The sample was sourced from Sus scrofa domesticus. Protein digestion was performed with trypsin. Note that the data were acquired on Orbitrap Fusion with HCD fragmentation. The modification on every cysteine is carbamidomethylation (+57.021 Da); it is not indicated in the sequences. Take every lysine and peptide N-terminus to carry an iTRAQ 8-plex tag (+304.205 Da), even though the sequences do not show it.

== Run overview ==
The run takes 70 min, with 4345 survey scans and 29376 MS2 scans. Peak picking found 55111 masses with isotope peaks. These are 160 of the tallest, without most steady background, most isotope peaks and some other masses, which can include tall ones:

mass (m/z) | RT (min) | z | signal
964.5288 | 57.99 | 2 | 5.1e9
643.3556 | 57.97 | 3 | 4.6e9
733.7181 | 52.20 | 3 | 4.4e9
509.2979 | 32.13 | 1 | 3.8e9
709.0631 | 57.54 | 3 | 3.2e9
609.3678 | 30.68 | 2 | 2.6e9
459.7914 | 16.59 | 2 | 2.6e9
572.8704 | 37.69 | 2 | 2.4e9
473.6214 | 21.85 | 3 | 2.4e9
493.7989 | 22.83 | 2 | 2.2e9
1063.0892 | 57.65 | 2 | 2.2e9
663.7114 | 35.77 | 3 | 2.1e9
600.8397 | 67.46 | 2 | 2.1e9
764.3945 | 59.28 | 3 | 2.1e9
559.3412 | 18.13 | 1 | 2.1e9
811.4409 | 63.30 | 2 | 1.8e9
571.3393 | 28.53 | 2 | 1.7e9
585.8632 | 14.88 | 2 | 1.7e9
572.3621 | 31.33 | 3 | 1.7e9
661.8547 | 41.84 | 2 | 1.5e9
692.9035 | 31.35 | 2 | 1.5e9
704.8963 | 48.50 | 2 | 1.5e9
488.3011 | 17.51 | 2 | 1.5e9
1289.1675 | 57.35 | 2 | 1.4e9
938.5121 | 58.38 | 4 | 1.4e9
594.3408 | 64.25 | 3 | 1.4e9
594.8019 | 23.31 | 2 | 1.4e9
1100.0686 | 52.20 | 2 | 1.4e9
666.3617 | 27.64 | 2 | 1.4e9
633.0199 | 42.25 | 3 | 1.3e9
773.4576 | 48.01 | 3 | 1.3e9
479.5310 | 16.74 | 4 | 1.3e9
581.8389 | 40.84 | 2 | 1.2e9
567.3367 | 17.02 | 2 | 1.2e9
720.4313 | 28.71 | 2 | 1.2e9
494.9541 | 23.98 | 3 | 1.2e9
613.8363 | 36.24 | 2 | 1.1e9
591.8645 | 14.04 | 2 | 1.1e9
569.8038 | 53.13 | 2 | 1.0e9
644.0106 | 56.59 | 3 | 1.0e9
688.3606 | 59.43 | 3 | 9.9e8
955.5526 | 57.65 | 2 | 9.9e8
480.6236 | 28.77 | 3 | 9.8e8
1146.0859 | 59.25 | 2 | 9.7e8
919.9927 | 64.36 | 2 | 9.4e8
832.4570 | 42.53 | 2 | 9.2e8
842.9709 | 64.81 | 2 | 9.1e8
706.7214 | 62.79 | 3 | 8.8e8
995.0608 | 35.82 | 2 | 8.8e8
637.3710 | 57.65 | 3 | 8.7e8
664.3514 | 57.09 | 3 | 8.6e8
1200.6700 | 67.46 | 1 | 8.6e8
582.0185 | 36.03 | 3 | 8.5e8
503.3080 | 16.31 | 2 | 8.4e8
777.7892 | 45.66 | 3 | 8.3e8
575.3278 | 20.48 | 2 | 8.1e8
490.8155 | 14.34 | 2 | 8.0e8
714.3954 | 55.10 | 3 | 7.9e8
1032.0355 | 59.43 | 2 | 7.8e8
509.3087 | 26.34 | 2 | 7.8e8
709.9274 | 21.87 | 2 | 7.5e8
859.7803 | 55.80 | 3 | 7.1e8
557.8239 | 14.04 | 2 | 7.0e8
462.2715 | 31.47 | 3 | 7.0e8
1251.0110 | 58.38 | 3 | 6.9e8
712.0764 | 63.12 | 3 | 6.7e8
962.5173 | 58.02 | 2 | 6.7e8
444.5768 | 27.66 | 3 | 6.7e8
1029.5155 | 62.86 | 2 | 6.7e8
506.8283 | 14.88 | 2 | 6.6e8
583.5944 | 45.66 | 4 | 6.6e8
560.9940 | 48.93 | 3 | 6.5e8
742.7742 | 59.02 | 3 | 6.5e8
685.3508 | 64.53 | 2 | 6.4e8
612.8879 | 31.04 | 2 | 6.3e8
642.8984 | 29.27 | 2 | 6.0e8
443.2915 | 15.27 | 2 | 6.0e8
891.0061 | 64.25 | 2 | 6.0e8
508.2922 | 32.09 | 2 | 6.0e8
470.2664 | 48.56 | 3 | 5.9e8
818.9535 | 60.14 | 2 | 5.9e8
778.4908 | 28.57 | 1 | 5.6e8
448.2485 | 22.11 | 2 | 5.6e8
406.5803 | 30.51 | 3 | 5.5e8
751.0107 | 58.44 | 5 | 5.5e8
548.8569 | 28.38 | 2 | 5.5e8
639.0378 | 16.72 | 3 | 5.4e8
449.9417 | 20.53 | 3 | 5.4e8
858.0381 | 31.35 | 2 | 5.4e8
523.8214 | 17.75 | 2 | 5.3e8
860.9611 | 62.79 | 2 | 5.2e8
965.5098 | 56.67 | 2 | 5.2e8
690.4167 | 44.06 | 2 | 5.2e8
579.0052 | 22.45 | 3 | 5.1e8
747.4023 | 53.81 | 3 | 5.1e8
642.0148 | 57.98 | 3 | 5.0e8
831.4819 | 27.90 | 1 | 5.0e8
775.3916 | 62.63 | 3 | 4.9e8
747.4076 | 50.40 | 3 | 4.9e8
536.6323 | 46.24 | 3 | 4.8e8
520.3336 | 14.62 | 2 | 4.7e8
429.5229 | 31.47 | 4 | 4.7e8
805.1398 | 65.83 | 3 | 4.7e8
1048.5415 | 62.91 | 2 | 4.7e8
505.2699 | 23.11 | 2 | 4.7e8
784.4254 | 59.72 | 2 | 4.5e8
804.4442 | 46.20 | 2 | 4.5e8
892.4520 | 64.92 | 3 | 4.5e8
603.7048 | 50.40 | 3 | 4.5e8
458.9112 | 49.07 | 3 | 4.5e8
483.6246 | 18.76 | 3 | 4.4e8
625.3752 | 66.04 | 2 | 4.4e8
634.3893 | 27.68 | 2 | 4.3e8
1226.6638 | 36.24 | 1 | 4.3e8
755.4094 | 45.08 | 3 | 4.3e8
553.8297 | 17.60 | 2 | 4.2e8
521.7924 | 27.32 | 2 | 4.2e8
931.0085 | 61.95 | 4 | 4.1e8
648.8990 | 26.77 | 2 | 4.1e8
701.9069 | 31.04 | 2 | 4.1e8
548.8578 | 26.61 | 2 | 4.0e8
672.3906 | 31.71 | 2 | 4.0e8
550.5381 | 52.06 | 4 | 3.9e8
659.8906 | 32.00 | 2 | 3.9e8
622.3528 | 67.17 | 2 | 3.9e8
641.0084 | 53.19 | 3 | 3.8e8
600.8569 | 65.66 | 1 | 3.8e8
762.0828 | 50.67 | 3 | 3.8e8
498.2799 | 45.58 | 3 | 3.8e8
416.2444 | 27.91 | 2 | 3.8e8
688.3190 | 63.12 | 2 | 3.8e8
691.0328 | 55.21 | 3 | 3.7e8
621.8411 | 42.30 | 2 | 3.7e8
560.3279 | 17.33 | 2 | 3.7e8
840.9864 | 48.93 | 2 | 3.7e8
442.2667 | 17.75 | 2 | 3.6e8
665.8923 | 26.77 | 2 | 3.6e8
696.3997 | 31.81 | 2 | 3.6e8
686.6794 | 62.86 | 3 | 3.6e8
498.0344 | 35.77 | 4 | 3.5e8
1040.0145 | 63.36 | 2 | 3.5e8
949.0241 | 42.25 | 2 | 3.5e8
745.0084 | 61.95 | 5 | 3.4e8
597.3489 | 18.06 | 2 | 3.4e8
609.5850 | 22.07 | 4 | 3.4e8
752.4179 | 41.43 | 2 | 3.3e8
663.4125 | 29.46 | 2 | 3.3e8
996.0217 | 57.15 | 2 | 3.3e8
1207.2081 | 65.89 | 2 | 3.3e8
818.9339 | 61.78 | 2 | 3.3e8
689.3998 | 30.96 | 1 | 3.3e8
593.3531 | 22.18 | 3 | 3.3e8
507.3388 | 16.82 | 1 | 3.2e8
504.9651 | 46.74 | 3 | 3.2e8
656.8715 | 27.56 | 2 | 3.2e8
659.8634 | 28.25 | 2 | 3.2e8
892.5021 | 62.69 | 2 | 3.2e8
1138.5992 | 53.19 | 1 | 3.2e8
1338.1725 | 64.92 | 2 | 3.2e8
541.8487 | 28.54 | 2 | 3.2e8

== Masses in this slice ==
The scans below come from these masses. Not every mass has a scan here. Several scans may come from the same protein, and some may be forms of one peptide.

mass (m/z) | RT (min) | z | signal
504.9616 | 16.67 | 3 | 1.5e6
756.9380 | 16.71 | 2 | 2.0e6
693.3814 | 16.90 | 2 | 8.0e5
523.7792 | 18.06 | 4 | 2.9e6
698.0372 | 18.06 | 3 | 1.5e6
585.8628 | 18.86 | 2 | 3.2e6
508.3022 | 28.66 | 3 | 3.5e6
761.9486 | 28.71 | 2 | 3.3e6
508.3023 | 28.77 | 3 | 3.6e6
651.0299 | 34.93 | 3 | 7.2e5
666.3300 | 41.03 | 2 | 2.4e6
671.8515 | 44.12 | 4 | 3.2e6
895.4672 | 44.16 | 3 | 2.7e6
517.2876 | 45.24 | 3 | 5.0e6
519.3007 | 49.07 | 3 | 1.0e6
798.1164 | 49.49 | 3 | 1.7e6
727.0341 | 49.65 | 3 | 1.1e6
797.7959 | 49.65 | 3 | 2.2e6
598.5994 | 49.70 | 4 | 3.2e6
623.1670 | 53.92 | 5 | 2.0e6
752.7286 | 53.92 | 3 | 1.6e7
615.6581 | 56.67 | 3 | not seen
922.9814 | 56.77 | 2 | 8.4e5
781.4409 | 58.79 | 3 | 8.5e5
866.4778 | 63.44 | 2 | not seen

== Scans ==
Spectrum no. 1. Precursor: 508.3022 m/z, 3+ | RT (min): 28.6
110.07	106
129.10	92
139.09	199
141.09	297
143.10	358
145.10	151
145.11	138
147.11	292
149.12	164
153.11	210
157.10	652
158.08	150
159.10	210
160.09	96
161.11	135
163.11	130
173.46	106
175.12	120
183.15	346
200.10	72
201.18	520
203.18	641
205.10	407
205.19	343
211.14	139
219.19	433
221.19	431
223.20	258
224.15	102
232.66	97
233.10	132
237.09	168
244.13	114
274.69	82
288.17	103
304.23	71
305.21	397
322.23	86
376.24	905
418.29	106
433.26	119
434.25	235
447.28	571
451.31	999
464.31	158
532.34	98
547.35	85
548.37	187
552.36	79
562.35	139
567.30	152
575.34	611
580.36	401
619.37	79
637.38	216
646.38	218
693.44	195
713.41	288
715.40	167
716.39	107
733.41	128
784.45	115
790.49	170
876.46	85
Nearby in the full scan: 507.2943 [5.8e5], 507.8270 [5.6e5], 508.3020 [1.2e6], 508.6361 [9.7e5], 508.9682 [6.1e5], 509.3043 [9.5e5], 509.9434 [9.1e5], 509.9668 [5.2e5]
Interpretation: AAQASPLEK (high, 99%)
Peak labels:
110.07	106	?
129.10	92	?
139.09	199	?
141.09	297	?
143.10	358	?
145.10	151	?
145.11	138	?
147.11	292	?
149.12	164	?
153.11	210	?
157.10	652	?
158.08	150	?
159.10	210	?
160.09	96	?
161.11	135	?
163.11	130	?
173.46	106	?
175.12	120	?
183.15	346	?
200.10	72	?
201.18	520	?
203.18	641	?
205.10	407	?
205.19	343	?
211.14	139	?
219.19	433	?
221.19	431	?
223.20	258	?
224.15	102	?
232.66	97	?
233.10	132	?
237.09	168	?
244.13	114	?
274.69	82	?
288.17	103	?
304.23	71	?
305.21	397	cleaved tag
322.23	86	?
376.24	905	b1
418.29	106	?
433.26	119	?
434.25	235	?
447.28	571	b2
451.31	999	y1
464.31	158	?
532.34	98	?
547.35	85	a3
548.37	187	?
552.36	79	?
562.35	139	y2-H2O
567.30	152	?
575.34	611	b3
580.36	401	y2
619.37	79	?
637.38	216	?
646.38	218	b4
693.44	195	y3
713.41	288	?
715.40	167	b5-H2O
716.39	107	b5-NH3
733.41	128	b5
784.45	115	?
790.49	170	y4
876.46	85	?

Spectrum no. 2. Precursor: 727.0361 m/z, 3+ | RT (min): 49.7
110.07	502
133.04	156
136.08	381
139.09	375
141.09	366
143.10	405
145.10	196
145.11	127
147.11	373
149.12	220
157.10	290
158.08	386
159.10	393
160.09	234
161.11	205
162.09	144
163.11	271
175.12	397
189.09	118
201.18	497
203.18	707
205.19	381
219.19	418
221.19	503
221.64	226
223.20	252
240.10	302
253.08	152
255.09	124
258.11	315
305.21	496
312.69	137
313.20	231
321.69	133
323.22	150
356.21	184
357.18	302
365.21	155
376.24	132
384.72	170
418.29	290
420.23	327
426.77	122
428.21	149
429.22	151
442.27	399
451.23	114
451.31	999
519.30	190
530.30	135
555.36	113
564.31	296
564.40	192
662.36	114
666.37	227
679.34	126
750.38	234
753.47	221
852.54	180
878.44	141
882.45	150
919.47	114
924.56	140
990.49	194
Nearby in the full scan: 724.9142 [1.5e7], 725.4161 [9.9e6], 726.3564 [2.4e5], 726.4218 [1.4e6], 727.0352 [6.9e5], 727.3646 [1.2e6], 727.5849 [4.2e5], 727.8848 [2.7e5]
Interpretation: HLSSLTDNEQADIFER (high, 99%)
Peak labels:
110.07	502	Imm-H
133.04	156	?
136.08	381	?
139.09	375	?
141.09	366	?
143.10	405	?
145.10	196	?
145.11	127	?
147.11	373	?
149.12	220	?
157.10	290	?
158.08	386	?
159.10	393	?
160.09	234	?
161.11	205	?
162.09	144	?
163.11	271	?
175.12	397	y1
189.09	118	?
201.18	497	?
203.18	707	?
205.19	381	?
219.19	418	?
221.19	503	?
221.64	226	b1++
223.20	252	?
240.10	302	?
253.08	152	?
255.09	124	?
258.11	315	?
305.21	496	?
312.69	137	b3-H2O++
313.20	231	?
321.69	133	b3++
323.22	150	?
356.21	184	b4-H2O++
357.18	302	?
365.21	155	b4++
376.24	132	?
384.72	170	?
418.29	290	?
420.23	327	?
426.77	122	?
428.21	149	?
429.22	151	?
442.27	399	b1
451.23	114	y3
451.31	999	?
519.30	190	?
530.30	135	?
555.36	113	b2
564.31	296	y4
564.40	192	?
662.36	114	?
666.37	227	?
679.34	126	y5
750.38	234	y6
753.47	221	?
852.54	180	?
878.44	141	y7
882.45	150	?
919.47	114	?
924.56	140	?
990.49	194	?

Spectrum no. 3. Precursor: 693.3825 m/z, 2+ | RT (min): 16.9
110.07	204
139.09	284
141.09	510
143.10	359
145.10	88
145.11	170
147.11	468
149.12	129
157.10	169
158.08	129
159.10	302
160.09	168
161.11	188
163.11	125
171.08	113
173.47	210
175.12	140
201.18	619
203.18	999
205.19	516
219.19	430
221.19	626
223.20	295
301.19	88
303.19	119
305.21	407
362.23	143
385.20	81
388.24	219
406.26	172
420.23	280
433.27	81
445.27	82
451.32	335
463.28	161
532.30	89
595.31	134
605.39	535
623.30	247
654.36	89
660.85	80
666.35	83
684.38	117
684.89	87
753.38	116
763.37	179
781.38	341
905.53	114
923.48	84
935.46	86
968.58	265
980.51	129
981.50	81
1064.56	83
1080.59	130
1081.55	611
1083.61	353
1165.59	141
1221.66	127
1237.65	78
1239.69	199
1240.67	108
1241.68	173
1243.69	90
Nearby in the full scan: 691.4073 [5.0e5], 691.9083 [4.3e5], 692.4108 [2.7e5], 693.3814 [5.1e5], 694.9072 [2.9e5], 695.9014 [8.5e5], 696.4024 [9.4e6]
Interpretation: TGCASPGK (fairly high, 95%)
Peak labels:
110.07	204	?
139.09	284	?
141.09	510	?
143.10	359	?
145.10	88	?
145.11	170	?
147.11	468	?
149.12	129	?
157.10	169	?
158.08	129	?
159.10	302	?
160.09	168	?
161.11	188	?
163.11	125	?
171.08	113	?
173.47	210	?
175.12	140	?
201.18	619	?
203.18	999	?
205.19	516	?
219.19	430	?
221.19	626	?
223.20	295	?
301.19	88	?
303.19	119	?
305.21	407	?
362.23	143	?
385.20	81	?
388.24	219	?
406.26	172	b1
420.23	280	?
433.27	81	?
445.27	82	b2-H2O
451.32	335	y1
463.28	161	b2
532.30	89	?
595.31	134	a3
605.39	535	y3
623.30	247	b3
654.36	89	?
660.85	80	?
666.35	83	?
684.38	117	p-H2O++
684.89	87	?
753.38	116	a5
763.37	179	b5-H2O
781.38	341	b5
905.53	114	?
923.48	84	y6
935.46	86	b7
968.58	265	?
980.51	129	y7
981.50	81	?
1064.56	83	?
1080.59	130	?
1081.55	611	?
1083.61	353	?
1165.59	141	?
1221.66	127	?
1237.65	78	?
1239.69	199	?
1240.67	108	?
1241.68	173	?
1243.69	90	?

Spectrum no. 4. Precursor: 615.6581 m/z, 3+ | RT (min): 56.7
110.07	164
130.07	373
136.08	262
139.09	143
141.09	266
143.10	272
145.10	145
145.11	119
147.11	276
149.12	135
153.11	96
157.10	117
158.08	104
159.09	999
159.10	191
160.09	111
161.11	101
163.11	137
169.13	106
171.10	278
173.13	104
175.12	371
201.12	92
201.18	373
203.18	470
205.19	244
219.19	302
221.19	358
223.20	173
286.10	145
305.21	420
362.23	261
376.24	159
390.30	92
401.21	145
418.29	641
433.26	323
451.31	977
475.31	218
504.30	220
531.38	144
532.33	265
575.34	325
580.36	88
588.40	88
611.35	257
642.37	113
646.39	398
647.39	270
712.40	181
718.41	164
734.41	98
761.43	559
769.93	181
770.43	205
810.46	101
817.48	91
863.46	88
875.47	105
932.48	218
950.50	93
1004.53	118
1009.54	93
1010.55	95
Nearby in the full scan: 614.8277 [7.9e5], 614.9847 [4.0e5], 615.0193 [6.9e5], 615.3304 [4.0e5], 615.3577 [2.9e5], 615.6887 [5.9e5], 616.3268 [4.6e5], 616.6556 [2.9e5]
Interpretation: ILDDWGETCK (high, 99%)
Peak labels:
110.07	164	?
130.07	373	?
136.08	262	?
139.09	143	?
141.09	266	?
143.10	272	?
145.10	145	?
145.11	119	?
147.11	276	?
149.12	135	?
153.11	96	?
157.10	117	?
158.08	104	?
159.09	999	Imm-W
159.10	191	?
160.09	111	?
161.11	101	?
163.11	137	?
169.13	106	?
171.10	278	?
173.13	104	?
175.12	371	?
201.12	92	?
201.18	373	?
203.18	470	?
205.19	244	?
219.19	302	?
221.19	358	?
223.20	173	?
286.10	145	?
305.21	420	?
362.23	261	?
376.24	159	?
390.30	92	a1
401.21	145	?
418.29	641	b1
433.26	323	?
451.31	977	y1
475.31	218	?
504.30	220	?
531.38	144	b2
532.33	265	?
575.34	325	?
580.36	88	?
588.40	88	?
611.35	257	y2
642.37	113	?
646.39	398	?
647.39	270	?
712.40	181	y3
718.41	164	?
734.41	98	?
761.43	559	b4
769.93	181	?
770.43	205	?
810.46	101	?
817.48	91	?
863.46	88	?
875.47	105	?
932.48	218	?
950.50	93	?
1004.53	118	b6
1009.54	93	?
1010.55	95	?

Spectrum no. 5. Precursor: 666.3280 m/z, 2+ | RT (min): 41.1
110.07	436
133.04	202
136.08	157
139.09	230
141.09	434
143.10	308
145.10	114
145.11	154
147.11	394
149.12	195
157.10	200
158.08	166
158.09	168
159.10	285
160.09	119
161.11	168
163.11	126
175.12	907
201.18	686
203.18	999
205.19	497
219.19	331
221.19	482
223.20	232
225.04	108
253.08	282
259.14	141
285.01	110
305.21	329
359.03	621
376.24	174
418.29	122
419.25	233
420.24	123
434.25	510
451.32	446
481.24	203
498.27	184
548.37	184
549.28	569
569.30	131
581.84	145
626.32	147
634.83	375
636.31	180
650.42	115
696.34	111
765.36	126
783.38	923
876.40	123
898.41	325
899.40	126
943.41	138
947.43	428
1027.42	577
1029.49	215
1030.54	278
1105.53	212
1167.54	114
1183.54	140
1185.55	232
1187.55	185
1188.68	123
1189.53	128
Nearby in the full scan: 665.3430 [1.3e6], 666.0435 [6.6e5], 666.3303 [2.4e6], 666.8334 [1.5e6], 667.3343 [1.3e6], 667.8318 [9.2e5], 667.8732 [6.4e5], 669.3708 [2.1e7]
Interpretation: EN[Deamidated]FSCLTR (fairly high, 95%)
Peak labels:
110.07	436	?
133.04	202	Imm-C(cam)
136.08	157	?
139.09	230	?
141.09	434	?
143.10	308	?
145.10	114	?
145.11	154	?
147.11	394	?
149.12	195	?
157.10	200	?
158.08	166	?
158.09	168	y1-NH3
159.10	285	?
160.09	119	?
161.11	168	?
163.11	126	?
175.12	907	y1
201.18	686	?
203.18	999	?
205.19	497	?
219.19	331	?
221.19	482	?
223.20	232	?
225.04	108	?
253.08	282	?
259.14	141	y2-NH3
285.01	110	?
305.21	329	?
359.03	621	?
376.24	174	?
418.29	122	?
419.25	233	?
420.24	123	?
434.25	510	b1
451.32	446	?
481.24	203	?
498.27	184	?
548.37	184	?
549.28	569	b2
569.30	131	?
581.84	145	?
626.32	147	?
634.83	375	?
636.31	180	y5
650.42	115	?
696.34	111	b3
765.36	126	b4-H2O
783.38	923	b4
876.40	123	?
898.41	325	y7
899.40	126	?
943.41	138	b5
947.43	428	?
1027.42	577	?
1029.49	215	?
1030.54	278	?
1105.53	212	?
1167.54	114	?
1183.54	140	?
1185.55	232	?
1187.55	185	?
1188.68	123	?
1189.53	128	?

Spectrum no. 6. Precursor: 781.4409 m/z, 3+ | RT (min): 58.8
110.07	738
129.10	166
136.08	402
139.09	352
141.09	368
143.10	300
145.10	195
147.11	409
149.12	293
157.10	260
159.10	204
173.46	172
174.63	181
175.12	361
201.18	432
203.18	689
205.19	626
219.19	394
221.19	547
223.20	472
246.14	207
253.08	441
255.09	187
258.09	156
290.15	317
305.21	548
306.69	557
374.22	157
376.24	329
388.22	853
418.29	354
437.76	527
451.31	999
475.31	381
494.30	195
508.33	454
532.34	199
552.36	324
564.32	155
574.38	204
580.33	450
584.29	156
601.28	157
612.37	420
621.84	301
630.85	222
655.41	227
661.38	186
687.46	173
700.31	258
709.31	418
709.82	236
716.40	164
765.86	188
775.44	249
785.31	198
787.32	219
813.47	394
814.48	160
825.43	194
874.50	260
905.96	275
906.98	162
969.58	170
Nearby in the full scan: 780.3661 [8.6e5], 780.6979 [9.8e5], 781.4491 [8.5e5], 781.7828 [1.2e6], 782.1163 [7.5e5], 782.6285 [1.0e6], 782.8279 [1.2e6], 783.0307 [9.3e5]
Interpretation: IGHYVLGDTLGVGTFGK (high, 99%)
Peak labels:
110.07	738	Imm-H
129.10	166	?
136.08	402	Imm-Y
139.09	352	?
141.09	368	?
143.10	300	?
145.10	195	?
147.11	409	?
149.12	293	?
157.10	260	?
159.10	204	?
173.46	172	?
174.63	181	?
175.12	361	?
201.18	432	?
203.18	689	?
205.19	626	?
219.19	394	?
221.19	547	?
223.20	472	?
246.14	207	?
253.08	441	?
255.09	187	?
258.09	156	?
290.15	317	?
305.21	548	?
306.69	557	b3++
374.22	157	?
376.24	329	?
388.22	853	b4++
418.29	354	b1
437.76	527	b5++
451.31	999	y1
475.31	381	b2
494.30	195	b6++
508.33	454	y2
532.34	199	?
552.36	324	?
564.32	155	?
574.38	204	?
580.33	450	b8++
584.29	156	?
601.28	157	?
612.37	420	b3
621.84	301	b9-H2O++
630.85	222	b9++
655.41	227	y3
661.38	186	?
687.46	173	?
700.31	258	?
709.31	418	?
709.82	236	?
716.40	164	?
765.86	188	?
775.44	249	b4
785.31	198	?
787.32	219	?
813.47	394	y5
814.48	160	?
825.43	194	?
874.50	260	b5
905.96	275	?
906.98	162	?
969.58	170	y7

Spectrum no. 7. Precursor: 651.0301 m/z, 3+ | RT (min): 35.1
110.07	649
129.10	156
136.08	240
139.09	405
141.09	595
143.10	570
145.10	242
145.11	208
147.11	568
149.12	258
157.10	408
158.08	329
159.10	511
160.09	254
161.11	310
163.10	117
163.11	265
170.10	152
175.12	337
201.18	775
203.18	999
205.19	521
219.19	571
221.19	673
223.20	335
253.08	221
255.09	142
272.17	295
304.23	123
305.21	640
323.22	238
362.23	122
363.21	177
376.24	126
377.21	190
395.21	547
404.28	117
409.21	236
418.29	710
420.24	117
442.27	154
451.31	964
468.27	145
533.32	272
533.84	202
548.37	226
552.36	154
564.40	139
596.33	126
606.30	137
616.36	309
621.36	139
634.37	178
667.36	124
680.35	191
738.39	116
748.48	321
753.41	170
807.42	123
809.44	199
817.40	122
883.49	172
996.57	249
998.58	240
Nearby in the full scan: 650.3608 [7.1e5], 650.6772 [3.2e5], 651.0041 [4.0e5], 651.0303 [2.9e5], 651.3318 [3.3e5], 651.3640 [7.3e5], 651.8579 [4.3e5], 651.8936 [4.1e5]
Interpretation: LM[Oxidation]DHVGTEPSIK (high, 98%)
Peak labels:
110.07	649	Imm-H
129.10	156	?
136.08	240	?
139.09	405	?
141.09	595	?
143.10	570	?
145.10	242	?
145.11	208	?
147.11	568	?
149.12	258	?
157.10	408	?
158.08	329	?
159.10	511	?
160.09	254	?
161.11	310	?
163.10	117	?
163.11	265	?
170.10	152	?
175.12	337	?
201.18	775	?
203.18	999	?
205.19	521	?
219.19	571	?
221.19	673	?
223.20	335	?
253.08	221	?
255.09	142	?
272.17	295	?
304.23	123	?
305.21	640	cleaved tag
323.22	238	?
362.23	122	?
363.21	177	?
376.24	126	?
377.21	190	?
395.21	547	?
404.28	117	?
409.21	236	b4++
418.29	710	b1
420.24	117	?
442.27	154	?
451.31	964	y1
468.27	145	?
533.32	272	?
533.84	202	?
548.37	226	?
552.36	154	?
564.40	139	y2
596.33	126	?
606.30	137	?
616.36	309	b3-CH4SO
621.36	139	?
634.37	178	?
667.36	124	?
680.35	191	b3
738.39	116	?
748.48	321	y4
753.41	170	b4-CH4SO
807.42	123	?
809.44	199	?
817.40	122	b4
883.49	172	?
996.57	249	?
998.58	240	?

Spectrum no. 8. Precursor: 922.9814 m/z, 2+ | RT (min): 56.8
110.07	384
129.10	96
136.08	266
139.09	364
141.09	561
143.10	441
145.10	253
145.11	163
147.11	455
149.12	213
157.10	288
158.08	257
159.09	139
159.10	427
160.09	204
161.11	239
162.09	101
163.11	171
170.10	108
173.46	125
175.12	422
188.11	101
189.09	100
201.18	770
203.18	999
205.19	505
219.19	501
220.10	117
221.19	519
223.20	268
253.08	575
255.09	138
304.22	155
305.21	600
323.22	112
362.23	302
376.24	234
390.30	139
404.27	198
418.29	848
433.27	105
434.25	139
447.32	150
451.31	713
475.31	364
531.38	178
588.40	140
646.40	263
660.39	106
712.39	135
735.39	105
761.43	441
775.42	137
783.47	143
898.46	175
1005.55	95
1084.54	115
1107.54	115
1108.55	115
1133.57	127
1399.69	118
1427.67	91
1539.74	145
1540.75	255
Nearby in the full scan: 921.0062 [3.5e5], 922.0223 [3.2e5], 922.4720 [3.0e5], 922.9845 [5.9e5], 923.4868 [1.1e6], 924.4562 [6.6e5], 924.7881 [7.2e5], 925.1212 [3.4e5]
The same neutral mass as scan 4, in a different charge state and at about the same time. The peaks in common include that scan's b1, b2, b4, y1 and y3.
Interpretation: ILDDWGETCK (high, 99%)
Peak labels:
110.07	384	?
129.10	96	?
136.08	266	?
139.09	364	?
141.09	561	?
143.10	441	?
145.10	253	?
145.11	163	?
147.11	455	?
149.12	213	?
157.10	288	?
158.08	257	?
159.09	139	Imm-W
159.10	427	?
160.09	204	?
161.11	239	?
162.09	101	?
163.11	171	?
170.10	108	?
173.46	125	?
175.12	422	?
188.11	101	?
189.09	100	?
201.18	770	?
203.18	999	?
205.19	505	?
219.19	501	?
220.10	117	?
221.19	519	?
223.20	268	?
253.08	575	?
255.09	138	?
304.22	155	?
305.21	600	?
323.22	112	?
362.23	302	?
376.24	234	?
390.30	139	a1
404.27	198	?
418.29	848	b1
433.27	105	?
434.25	139	?
447.32	150	?
451.31	713	y1
475.31	364	?
531.38	178	b2
588.40	140	?
646.40	263	b3
660.39	106	?
712.39	135	y3
735.39	105	?
761.43	441	b4
775.42	137	?
783.47	143	?
898.46	175	y5
1005.55	95	?
1084.54	115	y6
1107.54	115	?
1108.55	115	?
1133.57	127	b7
1399.69	118	?
1427.67	91	y9
1539.74	145	?
1540.75	255	?

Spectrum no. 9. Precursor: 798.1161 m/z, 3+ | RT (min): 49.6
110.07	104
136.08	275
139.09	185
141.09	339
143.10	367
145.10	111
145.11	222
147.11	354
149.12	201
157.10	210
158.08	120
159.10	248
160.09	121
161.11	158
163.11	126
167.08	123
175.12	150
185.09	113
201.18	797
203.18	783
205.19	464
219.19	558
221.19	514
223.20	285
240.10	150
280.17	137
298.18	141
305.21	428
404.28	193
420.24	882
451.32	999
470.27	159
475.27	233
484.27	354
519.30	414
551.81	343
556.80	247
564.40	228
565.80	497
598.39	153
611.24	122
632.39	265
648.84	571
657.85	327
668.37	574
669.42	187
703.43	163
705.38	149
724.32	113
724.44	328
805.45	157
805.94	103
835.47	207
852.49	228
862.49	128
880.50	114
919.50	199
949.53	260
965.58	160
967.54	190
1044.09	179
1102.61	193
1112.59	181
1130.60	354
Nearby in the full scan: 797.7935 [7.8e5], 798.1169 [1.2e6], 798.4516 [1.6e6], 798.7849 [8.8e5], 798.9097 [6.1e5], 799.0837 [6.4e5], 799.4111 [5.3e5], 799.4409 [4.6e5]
Interpretation: DVNATDKEEIAFK (high, 99%)
Peak labels:
110.07	104	?
136.08	275	?
139.09	185	?
141.09	339	?
143.10	367	?
145.10	111	?
145.11	222	?
147.11	354	?
149.12	201	?
157.10	210	?
158.08	120	?
159.10	248	?
160.09	121	?
161.11	158	?
163.11	126	?
167.08	123	?
175.12	150	?
185.09	113	?
201.18	797	?
203.18	783	?
205.19	464	?
219.19	558	?
221.19	514	?
223.20	285	?
240.10	150	?
280.17	137	?
298.18	141	?
305.21	428	?
404.28	193	?
420.24	882	b1
451.32	999	y1
470.27	159	?
475.27	233	?
484.27	354	?
519.30	414	b2
551.81	343	?
556.80	247	?
564.40	228	?
565.80	497	?
598.39	153	y2
611.24	122	?
632.39	265	?
648.84	571	?
657.85	327	?
668.37	574	b7-NH3++
669.42	187	y3
703.43	163	?
705.38	149	?
724.32	113	?
724.44	328	?
805.45	157	b5
805.94	103	b9++
835.47	207	?
852.49	228	?
862.49	128	?
880.50	114	y10++
919.50	199	?
949.53	260	?
965.58	160	?
967.54	190	?
1044.09	179	?
1102.61	193	?
1112.59	181	?
1130.60	354	?

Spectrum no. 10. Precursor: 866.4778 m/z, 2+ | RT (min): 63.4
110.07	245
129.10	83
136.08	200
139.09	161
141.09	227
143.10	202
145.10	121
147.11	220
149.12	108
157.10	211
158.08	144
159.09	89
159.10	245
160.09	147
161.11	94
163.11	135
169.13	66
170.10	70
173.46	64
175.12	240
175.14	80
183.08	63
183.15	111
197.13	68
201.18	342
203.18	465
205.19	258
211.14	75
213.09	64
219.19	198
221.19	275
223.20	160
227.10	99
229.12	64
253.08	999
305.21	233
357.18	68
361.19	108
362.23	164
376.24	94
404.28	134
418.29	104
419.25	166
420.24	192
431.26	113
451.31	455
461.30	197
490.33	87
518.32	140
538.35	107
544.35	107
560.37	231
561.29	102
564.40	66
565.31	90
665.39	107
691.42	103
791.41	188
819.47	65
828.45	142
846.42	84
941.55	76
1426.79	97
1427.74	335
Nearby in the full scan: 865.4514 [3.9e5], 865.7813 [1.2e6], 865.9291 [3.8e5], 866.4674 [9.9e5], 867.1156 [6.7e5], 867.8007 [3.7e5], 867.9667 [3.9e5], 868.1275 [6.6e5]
Interpretation: GGVFYIPEYLNR (fairly high, 90%)
Peak labels:
110.07	245	?
129.10	83	?
136.08	200	Imm-Y
139.09	161	?
141.09	227	?
143.10	202	?
145.10	121	?
147.11	220	?
149.12	108	?
157.10	211	?
158.08	144	?
159.09	89	?
159.10	245	?
160.09	147	?
161.11	94	?
163.11	135	?
169.13	66	?
170.10	70	?
173.46	64	?
175.12	240	y1
175.14	80	?
183.08	63	?
183.15	111	?
197.13	68	?
201.18	342	?
203.18	465	?
205.19	258	?
211.14	75	?
213.09	64	?
219.19	198	?
221.19	275	?
223.20	160	?
227.10	99	?
229.12	64	?
253.08	999	?
305.21	233	?
357.18	68	?
361.19	108	?
362.23	164	b1
376.24	94	?
404.28	134	?
418.29	104	?
419.25	166	b2
420.24	192	?
431.26	113	?
451.31	455	?
461.30	197	?
490.33	87	a3
518.32	140	b3
538.35	107	?
544.35	107	?
560.37	231	?
561.29	102	?
564.40	66	?
565.31	90	y4
665.39	107	b4
691.42	103	?
791.41	188	y6
819.47	65	?
828.45	142	b5
846.42	84	?
941.55	76	b6
1426.79	97	?
1427.74	335	?

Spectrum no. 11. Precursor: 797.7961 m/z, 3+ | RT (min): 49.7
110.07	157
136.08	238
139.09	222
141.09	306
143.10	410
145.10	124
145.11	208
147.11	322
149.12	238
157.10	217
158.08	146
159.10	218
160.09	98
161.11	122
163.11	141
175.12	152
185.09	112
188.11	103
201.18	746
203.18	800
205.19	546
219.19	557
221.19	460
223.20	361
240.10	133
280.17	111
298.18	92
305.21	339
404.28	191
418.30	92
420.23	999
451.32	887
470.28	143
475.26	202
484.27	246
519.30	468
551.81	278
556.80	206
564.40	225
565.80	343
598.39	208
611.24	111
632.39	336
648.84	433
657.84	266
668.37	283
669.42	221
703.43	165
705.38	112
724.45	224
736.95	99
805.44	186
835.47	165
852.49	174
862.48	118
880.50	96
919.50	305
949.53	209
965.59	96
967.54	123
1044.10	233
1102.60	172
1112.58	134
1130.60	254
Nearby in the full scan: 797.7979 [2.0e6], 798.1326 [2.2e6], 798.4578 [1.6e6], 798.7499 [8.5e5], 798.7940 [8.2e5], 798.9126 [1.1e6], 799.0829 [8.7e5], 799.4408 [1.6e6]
Interpretation: DVIATDKEEIAFK (high, 99%)
Peak labels:
110.07	157	?
136.08	238	?
139.09	222	?
141.09	306	?
143.10	410	?
145.10	124	?
145.11	208	?
147.11	322	?
149.12	238	?
157.10	217	?
158.08	146	?
159.10	218	?
160.09	98	?
161.11	122	?
163.11	141	?
175.12	152	?
185.09	112	?
188.11	103	?
201.18	746	?
203.18	800	?
205.19	546	?
219.19	557	?
221.19	460	?
223.20	361	?
240.10	133	?
280.17	111	?
298.18	92	?
305.21	339	?
404.28	191	?
418.30	92	?
420.23	999	b1
451.32	887	y1
470.28	143	?
475.26	202	?
484.27	246	?
519.30	468	b2
551.81	278	?
556.80	206	?
564.40	225	?
565.80	343	?
598.39	208	y2
611.24	111	?
632.39	336	b3
648.84	433	?
657.84	266	?
668.37	283	?
669.42	221	y3
703.43	165	b4
705.38	112	?
724.45	224	?
736.95	99	y7++
805.44	186	b9++
835.47	165	?
852.49	174	?
862.48	118	?
880.50	96	y10++
919.50	305	b6
949.53	209	?
965.59	96	?
967.54	123	?
1044.10	233	?
1102.60	172	?
1112.58	134	?
1130.60	254	?

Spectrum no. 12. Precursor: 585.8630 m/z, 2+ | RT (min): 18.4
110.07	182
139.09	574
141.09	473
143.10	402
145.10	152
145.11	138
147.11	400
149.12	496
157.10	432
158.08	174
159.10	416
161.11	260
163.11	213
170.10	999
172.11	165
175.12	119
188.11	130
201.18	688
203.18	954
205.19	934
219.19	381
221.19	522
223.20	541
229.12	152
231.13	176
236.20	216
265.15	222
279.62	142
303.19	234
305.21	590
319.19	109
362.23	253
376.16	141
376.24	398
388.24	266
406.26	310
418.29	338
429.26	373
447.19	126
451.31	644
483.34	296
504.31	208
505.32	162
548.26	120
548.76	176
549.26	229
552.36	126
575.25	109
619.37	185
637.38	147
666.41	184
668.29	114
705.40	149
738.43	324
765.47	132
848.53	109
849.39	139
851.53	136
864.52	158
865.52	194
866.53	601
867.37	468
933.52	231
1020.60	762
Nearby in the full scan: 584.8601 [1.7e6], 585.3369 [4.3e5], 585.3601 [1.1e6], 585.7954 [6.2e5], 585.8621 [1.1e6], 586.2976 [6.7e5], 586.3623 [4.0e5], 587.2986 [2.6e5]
Interpretation: unassigned

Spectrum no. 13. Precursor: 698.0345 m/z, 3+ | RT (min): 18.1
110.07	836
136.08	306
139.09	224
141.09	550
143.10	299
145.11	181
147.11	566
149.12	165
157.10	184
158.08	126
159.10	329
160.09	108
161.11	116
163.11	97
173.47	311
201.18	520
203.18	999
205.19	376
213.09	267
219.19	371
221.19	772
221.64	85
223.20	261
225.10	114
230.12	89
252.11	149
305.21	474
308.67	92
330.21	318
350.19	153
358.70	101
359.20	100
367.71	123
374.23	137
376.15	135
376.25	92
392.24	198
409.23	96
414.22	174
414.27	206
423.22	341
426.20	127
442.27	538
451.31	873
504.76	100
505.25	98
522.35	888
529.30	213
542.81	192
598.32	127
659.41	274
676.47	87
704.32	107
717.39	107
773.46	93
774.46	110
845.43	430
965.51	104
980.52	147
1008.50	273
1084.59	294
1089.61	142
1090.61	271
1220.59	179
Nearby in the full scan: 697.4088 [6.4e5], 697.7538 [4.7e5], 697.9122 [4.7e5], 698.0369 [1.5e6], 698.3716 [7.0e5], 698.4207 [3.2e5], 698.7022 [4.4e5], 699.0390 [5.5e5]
Interpretation: HSSTQYPDVNHAK (high, 99%)
Peak labels:
110.07	836	Imm-H
136.08	306	Imm-Y
139.09	224	?
141.09	550	?
143.10	299	?
145.11	181	?
147.11	566	?
149.12	165	?
157.10	184	?
158.08	126	?
159.10	329	?
160.09	108	?
161.11	116	?
163.11	97	?
173.47	311	?
201.18	520	?
203.18	999	?
205.19	376	?
213.09	267	internal PD
219.19	371	?
221.19	772	?
221.64	85	b1++
223.20	261	?
225.10	114	?
230.12	89	?
252.11	149	internal NH
305.21	474	?
308.67	92	b3++
330.21	318	y3++
350.19	153	b4-H2O++
358.70	101	?
359.20	100	b4++
367.71	123	?
374.23	137	?
376.15	135	?
376.25	92	?
392.24	198	?
409.23	96	?
414.22	174	b5-H2O++
414.27	206	a1
423.22	341	b5++
426.20	127	?
442.27	538	b1
451.31	873	y1
504.76	100	b6++
505.25	98	?
522.35	888	y2
529.30	213	b2
542.81	192	y7++
598.32	127	b3-H2O
659.41	274	y3
676.47	87	?
704.32	107	?
717.39	107	b4
773.46	93	y4
774.46	110	?
845.43	430	b5
965.51	104	?
980.52	147	?
1008.50	273	b6
1084.59	294	y7
1089.61	142	?
1090.61	271	?
1220.59	179	b8

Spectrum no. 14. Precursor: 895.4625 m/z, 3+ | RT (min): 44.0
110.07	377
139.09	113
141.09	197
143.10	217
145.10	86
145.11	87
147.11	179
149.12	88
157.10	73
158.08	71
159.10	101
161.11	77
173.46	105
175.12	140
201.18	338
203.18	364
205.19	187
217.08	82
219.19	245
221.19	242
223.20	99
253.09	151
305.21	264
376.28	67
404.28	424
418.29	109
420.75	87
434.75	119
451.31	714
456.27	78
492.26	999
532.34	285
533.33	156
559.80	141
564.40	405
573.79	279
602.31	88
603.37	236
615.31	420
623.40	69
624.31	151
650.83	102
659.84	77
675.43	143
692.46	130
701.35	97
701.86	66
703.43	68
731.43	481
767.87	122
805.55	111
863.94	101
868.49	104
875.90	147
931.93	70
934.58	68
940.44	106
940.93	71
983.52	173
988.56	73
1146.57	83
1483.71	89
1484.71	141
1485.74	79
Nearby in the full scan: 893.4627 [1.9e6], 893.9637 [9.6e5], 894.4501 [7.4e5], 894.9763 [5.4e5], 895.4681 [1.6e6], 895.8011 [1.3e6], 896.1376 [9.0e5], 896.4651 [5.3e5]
Interpretation: VQAQHDYTATDTDELQLK (high, 99%)
Peak labels:
110.07	377	Imm-H
139.09	113	?
141.09	197	?
143.10	217	?
145.10	86	?
145.11	87	?
147.11	179	?
149.12	88	?
157.10	73	?
158.08	71	?
159.10	101	?
161.11	77	?
173.46	105	?
175.12	140	?
201.18	338	?
203.18	364	?
205.19	187	?
217.08	82	internal TD
219.19	245	?
221.19	242	?
223.20	99	?
253.09	151	internal HD
305.21	264	?
376.28	67	a1
404.28	424	b1
418.29	109	?
420.75	87	?
434.75	119	b5++
451.31	714	y1
456.27	78	?
492.26	999	b6++
532.34	285	b2
533.33	156	?
559.80	141	?
564.40	405	y2
573.79	279	b7++
602.31	88	?
603.37	236	b3
615.31	420	b8-H2O++
623.40	69	?
624.31	151	b8++
650.83	102	b9-H2O++
659.84	77	b9++
675.43	143	y3-NH3
692.46	130	y3
701.35	97	b10-H2O++
701.86	66	?
703.43	68	a4
731.43	481	b4
767.87	122	b11++
805.55	111	y4
863.94	101	?
868.49	104	b5
875.90	147	b13++
931.93	70	b14-NH3++
934.58	68	y5
940.44	106	b14++
940.93	71	?
983.52	173	b6
988.56	73	?
1146.57	83	b7
1483.71	89	?
1484.71	141	?
1485.74	79	?

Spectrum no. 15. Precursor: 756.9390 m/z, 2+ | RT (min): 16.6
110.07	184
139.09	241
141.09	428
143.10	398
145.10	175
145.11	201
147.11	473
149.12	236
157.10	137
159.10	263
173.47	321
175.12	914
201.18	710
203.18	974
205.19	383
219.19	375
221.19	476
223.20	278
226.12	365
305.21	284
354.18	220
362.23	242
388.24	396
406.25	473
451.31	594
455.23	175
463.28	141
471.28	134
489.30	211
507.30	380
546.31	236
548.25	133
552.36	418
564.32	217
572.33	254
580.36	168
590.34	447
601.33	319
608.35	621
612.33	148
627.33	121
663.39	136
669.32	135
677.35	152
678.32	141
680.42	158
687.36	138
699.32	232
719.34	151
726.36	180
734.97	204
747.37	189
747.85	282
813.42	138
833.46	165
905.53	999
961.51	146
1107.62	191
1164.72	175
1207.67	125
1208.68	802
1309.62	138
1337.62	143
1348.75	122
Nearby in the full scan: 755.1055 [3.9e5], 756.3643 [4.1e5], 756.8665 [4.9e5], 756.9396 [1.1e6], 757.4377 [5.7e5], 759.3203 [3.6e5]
Interpretation: TTTPQQTK (high, 99%)
Peak labels:
110.07	184	?
139.09	241	?
141.09	428	?
143.10	398	?
145.10	175	?
145.11	201	?
147.11	473	?
149.12	236	?
157.10	137	?
159.10	263	?
173.47	321	?
175.12	914	?
201.18	710	?
203.18	974	?
205.19	383	?
219.19	375	?
221.19	476	?
223.20	278	?
226.12	365	?
305.21	284	?
354.18	220	internal PQQ
362.23	242	?
388.24	396	?
406.25	473	b1
451.31	594	y1
455.23	175	?
463.28	141	?
471.28	134	?
489.30	211	b2-H2O
507.30	380	b2
546.31	236	?
548.25	133	?
552.36	418	y2
564.32	217	?
572.33	254	?
580.36	168	a3
590.34	447	b3-H2O
601.33	319	?
608.35	621	b3
612.33	148	?
627.33	121	?
663.39	136	y3-NH3
669.32	135	?
677.35	152	?
678.32	141	?
680.42	158	y3
687.36	138	?
699.32	232	?
719.34	151	?
726.36	180	?
734.97	204	?
747.37	189	?
747.85	282	?
813.42	138	?
833.46	165	b5
905.53	999	y5
961.51	146	b6
1107.62	191	y7
1164.72	175	?
1207.67	125	?
1208.68	802	?
1309.62	138	?
1337.62	143	?
1348.75	122	?

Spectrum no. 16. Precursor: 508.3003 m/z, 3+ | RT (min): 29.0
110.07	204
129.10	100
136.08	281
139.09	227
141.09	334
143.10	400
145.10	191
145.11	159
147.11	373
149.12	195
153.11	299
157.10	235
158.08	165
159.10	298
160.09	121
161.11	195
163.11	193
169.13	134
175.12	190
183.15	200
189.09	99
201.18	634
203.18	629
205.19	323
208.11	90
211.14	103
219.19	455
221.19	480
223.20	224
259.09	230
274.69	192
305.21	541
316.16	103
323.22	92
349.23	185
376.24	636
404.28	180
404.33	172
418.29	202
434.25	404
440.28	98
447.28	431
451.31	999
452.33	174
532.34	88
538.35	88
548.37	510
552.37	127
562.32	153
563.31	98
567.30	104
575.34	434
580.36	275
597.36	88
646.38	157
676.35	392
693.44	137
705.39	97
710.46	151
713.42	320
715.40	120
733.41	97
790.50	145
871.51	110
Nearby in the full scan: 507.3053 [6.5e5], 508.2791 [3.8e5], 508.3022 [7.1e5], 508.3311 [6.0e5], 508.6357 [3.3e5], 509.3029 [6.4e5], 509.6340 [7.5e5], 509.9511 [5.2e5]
Same precursor as scan 1 and at about the same time. Shared peaks include that scan's b2, b3, b4, b5, y1, y2, y3 and y4.
Interpretation: AAQASPLEK (high, 99%)
Peak labels:
110.07	204	?
129.10	100	?
136.08	281	?
139.09	227	?
141.09	334	?
143.10	400	?
145.10	191	?
145.11	159	?
147.11	373	?
149.12	195	?
153.11	299	?
157.10	235	?
158.08	165	?
159.10	298	?
160.09	121	?
161.11	195	?
163.11	193	?
169.13	134	?
175.12	190	?
183.15	200	?
189.09	99	?
201.18	634	?
203.18	629	?
205.19	323	?
208.11	90	?
211.14	103	?
219.19	455	?
221.19	480	?
223.20	224	?
259.09	230	?
274.69	192	?
305.21	541	cleaved tag
316.16	103	?
323.22	92	?
349.23	185	?
376.24	636	b1
404.28	180	?
404.33	172	?
418.29	202	?
434.25	404	?
440.28	98	?
447.28	431	b2
451.31	999	y1
452.33	174	?
532.34	88	?
538.35	88	?
548.37	510	?
552.37	127	?
562.32	153	?
563.31	98	?
567.30	104	?
575.34	434	b3
580.36	275	y2
597.36	88	?
646.38	157	b4
676.35	392	?
693.44	137	y3
705.39	97	?
710.46	151	?
713.42	320	?
715.40	120	b5-H2O
733.41	97	b5
790.50	145	y4
871.51	110	?

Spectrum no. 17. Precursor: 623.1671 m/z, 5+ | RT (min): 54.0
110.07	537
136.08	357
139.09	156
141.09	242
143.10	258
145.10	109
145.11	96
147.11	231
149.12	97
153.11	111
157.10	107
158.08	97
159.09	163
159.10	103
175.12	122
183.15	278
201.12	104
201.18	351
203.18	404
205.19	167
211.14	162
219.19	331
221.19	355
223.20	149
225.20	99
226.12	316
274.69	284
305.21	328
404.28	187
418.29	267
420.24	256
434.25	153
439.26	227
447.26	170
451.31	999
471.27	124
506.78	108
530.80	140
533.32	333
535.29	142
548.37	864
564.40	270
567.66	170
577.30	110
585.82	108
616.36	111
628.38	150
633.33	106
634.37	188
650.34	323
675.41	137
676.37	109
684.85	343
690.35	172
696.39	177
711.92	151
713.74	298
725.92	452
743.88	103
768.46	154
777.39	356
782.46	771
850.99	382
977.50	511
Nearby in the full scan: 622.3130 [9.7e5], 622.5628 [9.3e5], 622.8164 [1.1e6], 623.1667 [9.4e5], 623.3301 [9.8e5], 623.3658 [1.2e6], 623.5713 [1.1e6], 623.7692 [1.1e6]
Interpretation: LQEAASRPPPVIHPILDLSPQPK (medium, 65%); LQEAASRPPPVIHPLLDLSPQPK (very low, 25%)
I/L variants: identical fragment masses.
Peak labels for the leading candidate:
110.07	537	Imm-H
136.08	357	?
139.09	156	?
141.09	242	?
143.10	258	?
145.10	109	?
145.11	96	?
147.11	231	?
149.12	97	?
153.11	111	?
157.10	107	?
158.08	97	?
159.09	163	?
159.10	103	?
175.12	122	?
183.15	278	?
201.12	104	?
201.18	351	?
203.18	404	?
205.19	167	?
211.14	162	?
219.19	331	?
221.19	355	?
223.20	149	?
225.20	99	?
226.12	316	?
274.69	284	y2++
305.21	328	?
404.28	187	?
418.29	267	b1
420.24	256	?
434.25	153	?
439.26	227	?
447.26	170	?
451.31	999	y1
471.27	124	?
506.78	108	?
530.80	140	b7++
533.32	333	?
535.29	142	?
548.37	864	y2
564.40	270	?
567.66	170	b13+++
577.30	110	?
585.82	108	?
616.36	111	?
628.38	150	?
633.33	106	?
634.37	188	?
650.34	323	?
675.41	137	?
676.37	109	?
684.85	343	?
690.35	172	?
696.39	177	?
711.92	151	?
713.74	298	b17+++
725.92	452	b11++
743.88	103	?
768.46	154	?
777.39	356	?
782.46	771	b12++
850.99	382	b13++
977.50	511	?

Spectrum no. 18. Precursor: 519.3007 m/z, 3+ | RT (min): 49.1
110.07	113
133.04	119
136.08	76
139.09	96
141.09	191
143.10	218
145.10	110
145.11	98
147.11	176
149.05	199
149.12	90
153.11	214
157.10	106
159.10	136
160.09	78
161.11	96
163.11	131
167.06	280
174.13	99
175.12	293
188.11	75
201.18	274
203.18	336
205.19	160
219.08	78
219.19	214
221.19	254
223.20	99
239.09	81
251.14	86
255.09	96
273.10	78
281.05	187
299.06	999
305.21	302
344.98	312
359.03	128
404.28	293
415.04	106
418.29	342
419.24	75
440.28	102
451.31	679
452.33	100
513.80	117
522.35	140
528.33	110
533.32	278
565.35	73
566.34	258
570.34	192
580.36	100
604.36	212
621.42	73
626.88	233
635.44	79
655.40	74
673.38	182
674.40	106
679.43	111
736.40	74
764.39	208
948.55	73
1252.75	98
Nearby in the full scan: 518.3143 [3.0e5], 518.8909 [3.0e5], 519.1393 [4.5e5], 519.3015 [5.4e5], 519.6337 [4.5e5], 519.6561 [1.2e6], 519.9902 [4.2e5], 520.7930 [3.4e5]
Interpretation: VEACLLDK (high, 99%)
Peak labels:
110.07	113	?
133.04	119	Imm-C(cam)
136.08	76	?
139.09	96	?
141.09	191	?
143.10	218	?
145.10	110	?
145.11	98	?
147.11	176	?
149.05	199	?
149.12	90	?
153.11	214	?
157.10	106	?
159.10	136	?
160.09	78	?
161.11	96	?
163.11	131	?
167.06	280	?
174.13	99	?
175.12	293	?
188.11	75	?
201.18	274	?
203.18	336	?
205.19	160	?
219.08	78	?
219.19	214	?
221.19	254	?
223.20	99	?
239.09	81	?
251.14	86	?
255.09	96	?
273.10	78	?
281.05	187	?
299.06	999	?
305.21	302	?
344.98	312	?
359.03	128	?
404.28	293	b1
415.04	106	?
418.29	342	?
419.24	75	?
440.28	102	?
451.31	679	y1
452.33	100	?
513.80	117	?
522.35	140	?
528.33	110	?
533.32	278	b2
565.35	73	?
566.34	258	y2
570.34	192	?
580.36	100	?
604.36	212	b3
621.42	73	?
626.88	233	?
635.44	79	?
655.40	74	?
673.38	182	?
674.40	106	?
679.43	111	y3
736.40	74	a4
764.39	208	b4
948.55	73	?
1252.75	98	?

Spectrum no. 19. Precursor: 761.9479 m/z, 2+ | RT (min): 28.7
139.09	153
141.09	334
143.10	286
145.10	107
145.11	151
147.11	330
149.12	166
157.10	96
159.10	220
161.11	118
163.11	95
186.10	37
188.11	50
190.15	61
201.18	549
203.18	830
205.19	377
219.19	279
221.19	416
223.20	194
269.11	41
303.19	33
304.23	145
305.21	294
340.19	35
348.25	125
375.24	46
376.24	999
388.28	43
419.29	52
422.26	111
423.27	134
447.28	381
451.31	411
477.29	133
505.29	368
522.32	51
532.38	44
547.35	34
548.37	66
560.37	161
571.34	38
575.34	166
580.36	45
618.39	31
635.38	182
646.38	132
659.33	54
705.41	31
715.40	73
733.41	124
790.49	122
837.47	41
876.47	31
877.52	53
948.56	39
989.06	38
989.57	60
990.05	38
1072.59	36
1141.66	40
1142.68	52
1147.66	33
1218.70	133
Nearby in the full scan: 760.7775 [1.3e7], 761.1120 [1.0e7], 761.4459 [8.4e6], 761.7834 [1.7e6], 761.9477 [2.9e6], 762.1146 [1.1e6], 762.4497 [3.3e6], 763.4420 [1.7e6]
The same neutral mass as scan 16, in a different charge state and at about the same time. Recurring here: scan 16's b1, b2, b3, b4, b5, y1, y2 and y4.
Interpretation: AAQASPLEK (high, 99%)
Peak labels:
139.09	153	?
141.09	334	?
143.10	286	?
145.10	107	?
145.11	151	?
147.11	330	?
149.12	166	?
157.10	96	?
159.10	220	?
161.11	118	?
163.11	95	?
186.10	37	?
188.11	50	?
190.15	61	?
201.18	549	?
203.18	830	?
205.19	377	?
219.19	279	?
221.19	416	?
223.20	194	?
269.11	41	?
303.19	33	?
304.23	145	?
305.21	294	?
340.19	35	?
348.25	125	a1
375.24	46	?
376.24	999	b1
388.28	43	?
419.29	52	a2
422.26	111	?
423.27	134	?
447.28	381	b2
451.31	411	y1
477.29	133	?
505.29	368	?
522.32	51	?
532.38	44	?
547.35	34	a3
548.37	66	?
560.37	161	?
571.34	38	?
575.34	166	b3
580.36	45	y2
618.39	31	a4
635.38	182	?
646.38	132	b4
659.33	54	?
705.41	31	a5
715.40	73	b5-H2O
733.41	124	b5
790.49	122	y4
837.47	41	?
876.47	31	?
877.52	53	y5
948.56	39	y6
989.06	38	?
989.57	60	?
990.05	38	?
1072.59	36	b8
1141.66	40	?
1142.68	52	?
1147.66	33	y8
1218.70	133	?

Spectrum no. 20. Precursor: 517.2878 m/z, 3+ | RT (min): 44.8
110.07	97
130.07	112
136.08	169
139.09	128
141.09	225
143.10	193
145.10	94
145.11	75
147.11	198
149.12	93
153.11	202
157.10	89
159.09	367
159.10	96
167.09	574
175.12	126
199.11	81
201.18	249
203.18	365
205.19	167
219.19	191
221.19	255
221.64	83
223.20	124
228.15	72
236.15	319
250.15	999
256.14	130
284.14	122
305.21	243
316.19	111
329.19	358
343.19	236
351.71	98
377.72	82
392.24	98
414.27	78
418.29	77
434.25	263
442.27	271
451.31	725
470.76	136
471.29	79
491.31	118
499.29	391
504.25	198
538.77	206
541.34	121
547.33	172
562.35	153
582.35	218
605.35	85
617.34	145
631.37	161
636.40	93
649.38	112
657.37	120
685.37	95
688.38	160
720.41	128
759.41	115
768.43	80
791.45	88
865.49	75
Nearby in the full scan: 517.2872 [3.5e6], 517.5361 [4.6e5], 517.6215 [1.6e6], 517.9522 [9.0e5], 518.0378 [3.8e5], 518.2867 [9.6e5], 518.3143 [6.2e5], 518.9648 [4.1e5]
Interpretation: SVASAAAALSQNR (fairly high, 90%)
Peak labels:
110.07	97	?
130.07	112	?
136.08	169	?
139.09	128	?
141.09	225	?
143.10	193	?
145.10	94	?
145.11	75	?
147.11	198	?
149.12	93	?
153.11	202	?
157.10	89	?
159.09	367	?
159.10	96	?
167.09	574	?
175.12	126	y1
199.11	81	?
201.18	249	?
203.18	365	?
205.19	167	?
219.19	191	?
221.19	255	?
221.64	83	?
223.20	124	?
228.15	72	?
236.15	319	?
250.15	999	?
256.14	130	?
284.14	122	?
305.21	243	?
316.19	111	?
329.19	358	?
343.19	236	?
351.71	98	?
377.72	82	?
392.24	98	b1
414.27	78	?
418.29	77	?
434.25	263	?
442.27	271	?
451.31	725	?
470.76	136	?
471.29	79	?
491.31	118	b2
499.29	391	?
504.25	198	y4
538.77	206	?
541.34	121	?
547.33	172	?
562.35	153	b3
582.35	218	?
605.35	85	?
617.34	145	y5
631.37	161	b4-H2O
636.40	93	?
649.38	112	b4
657.37	120	?
685.37	95	?
688.38	160	y6
720.41	128	b5
759.41	115	y7
768.43	80	?
791.45	88	b6
865.49	75	?

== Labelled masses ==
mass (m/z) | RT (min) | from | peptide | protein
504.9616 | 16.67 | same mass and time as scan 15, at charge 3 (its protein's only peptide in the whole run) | TTTPQQTK | MARS1 (rests on one peptide)
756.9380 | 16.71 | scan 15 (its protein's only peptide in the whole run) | TTTPQQTK | MARS1 (rests on one peptide)
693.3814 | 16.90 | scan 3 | TGCASPGK | CCT4
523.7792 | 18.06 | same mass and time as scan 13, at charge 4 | HSSTQYPDVNHAK | MDH1
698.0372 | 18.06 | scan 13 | HSSTQYPDVNHAK | MDH1
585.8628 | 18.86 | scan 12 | no label | -
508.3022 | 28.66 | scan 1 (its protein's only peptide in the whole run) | AAQASPLEK | TALDO1 (rests on one peptide)
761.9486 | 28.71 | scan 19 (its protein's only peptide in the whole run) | AAQASPLEK | TALDO1 (rests on one peptide)
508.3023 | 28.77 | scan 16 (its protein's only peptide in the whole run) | AAQASPLEK | TALDO1 (rests on one peptide)
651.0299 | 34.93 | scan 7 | LM[Oxidation]DHVGTEPSIK | Dolichyl-diphosphooligosaccharide--protein glycosyltransferase subunit 2 (A0A480SN74)
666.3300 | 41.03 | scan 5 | EN[Deamidated]FSCLTR | MDH1
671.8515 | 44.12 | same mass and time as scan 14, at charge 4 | VQAQHDYTATDTDELQLK | BIN1
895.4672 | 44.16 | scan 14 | VQAQHDYTATDTDELQLK | BIN1
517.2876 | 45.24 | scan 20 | SVASAAAALSQNR | Dolichyl-diphosphooligosaccharide--protein glycosyltransferase subunit 2 (A0A480SN74)
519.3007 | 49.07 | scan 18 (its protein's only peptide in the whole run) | VEACLLDK | IFI30 (rests on one peptide)
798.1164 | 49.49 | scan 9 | DVNATDKEEIAFK | a variant or close relative of MDH1
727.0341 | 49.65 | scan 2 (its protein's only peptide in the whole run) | HLSSLTDNEQADIFER | TBC1 domain family member 4 (A0A8D0Z3M6) (rests on one peptide)
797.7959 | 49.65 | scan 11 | DVIATDKEEIAFK | MDH1
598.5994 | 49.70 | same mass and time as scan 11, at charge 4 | DVIATDKEEIAFK | MDH1
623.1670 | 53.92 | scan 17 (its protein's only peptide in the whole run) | LQEAASRPPPVIHPILDLSPQPK (I or L uncertain) | PRR33 (rests on one peptide)
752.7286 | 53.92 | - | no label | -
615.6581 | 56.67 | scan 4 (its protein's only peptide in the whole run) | ILDDWGETCK | MANF (rests on one peptide)
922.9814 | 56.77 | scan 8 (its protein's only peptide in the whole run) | ILDDWGETCK | MANF (rests on one peptide)
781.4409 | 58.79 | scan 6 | IGHYVLGDTLGVGTFGK | PRKAA2
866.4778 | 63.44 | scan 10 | GGVFYIPEYLNR | PRKAA2

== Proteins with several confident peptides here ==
- Scans 5, 9, 11 and 13: 4 peptides of Malate dehydrogenase, cytoplasmic (MDH1, P11708) or of its close relatives.
- Scans 6 and 10: 2 peptides of 5'-AMP-activated protein kinase catalytic subunit alpha-2 (PRKAA2, Q28948). These scans cover residues 13-29 and 228-239 of its 552 residues.
- Scans 7 and 20: 2 peptides of Dolichyl-diphosphooligosaccharide--protein glycosyltransferase subunit 2 (A0A480SN74). These scans cover residues 218-229 and 254-266 of its 647 residues.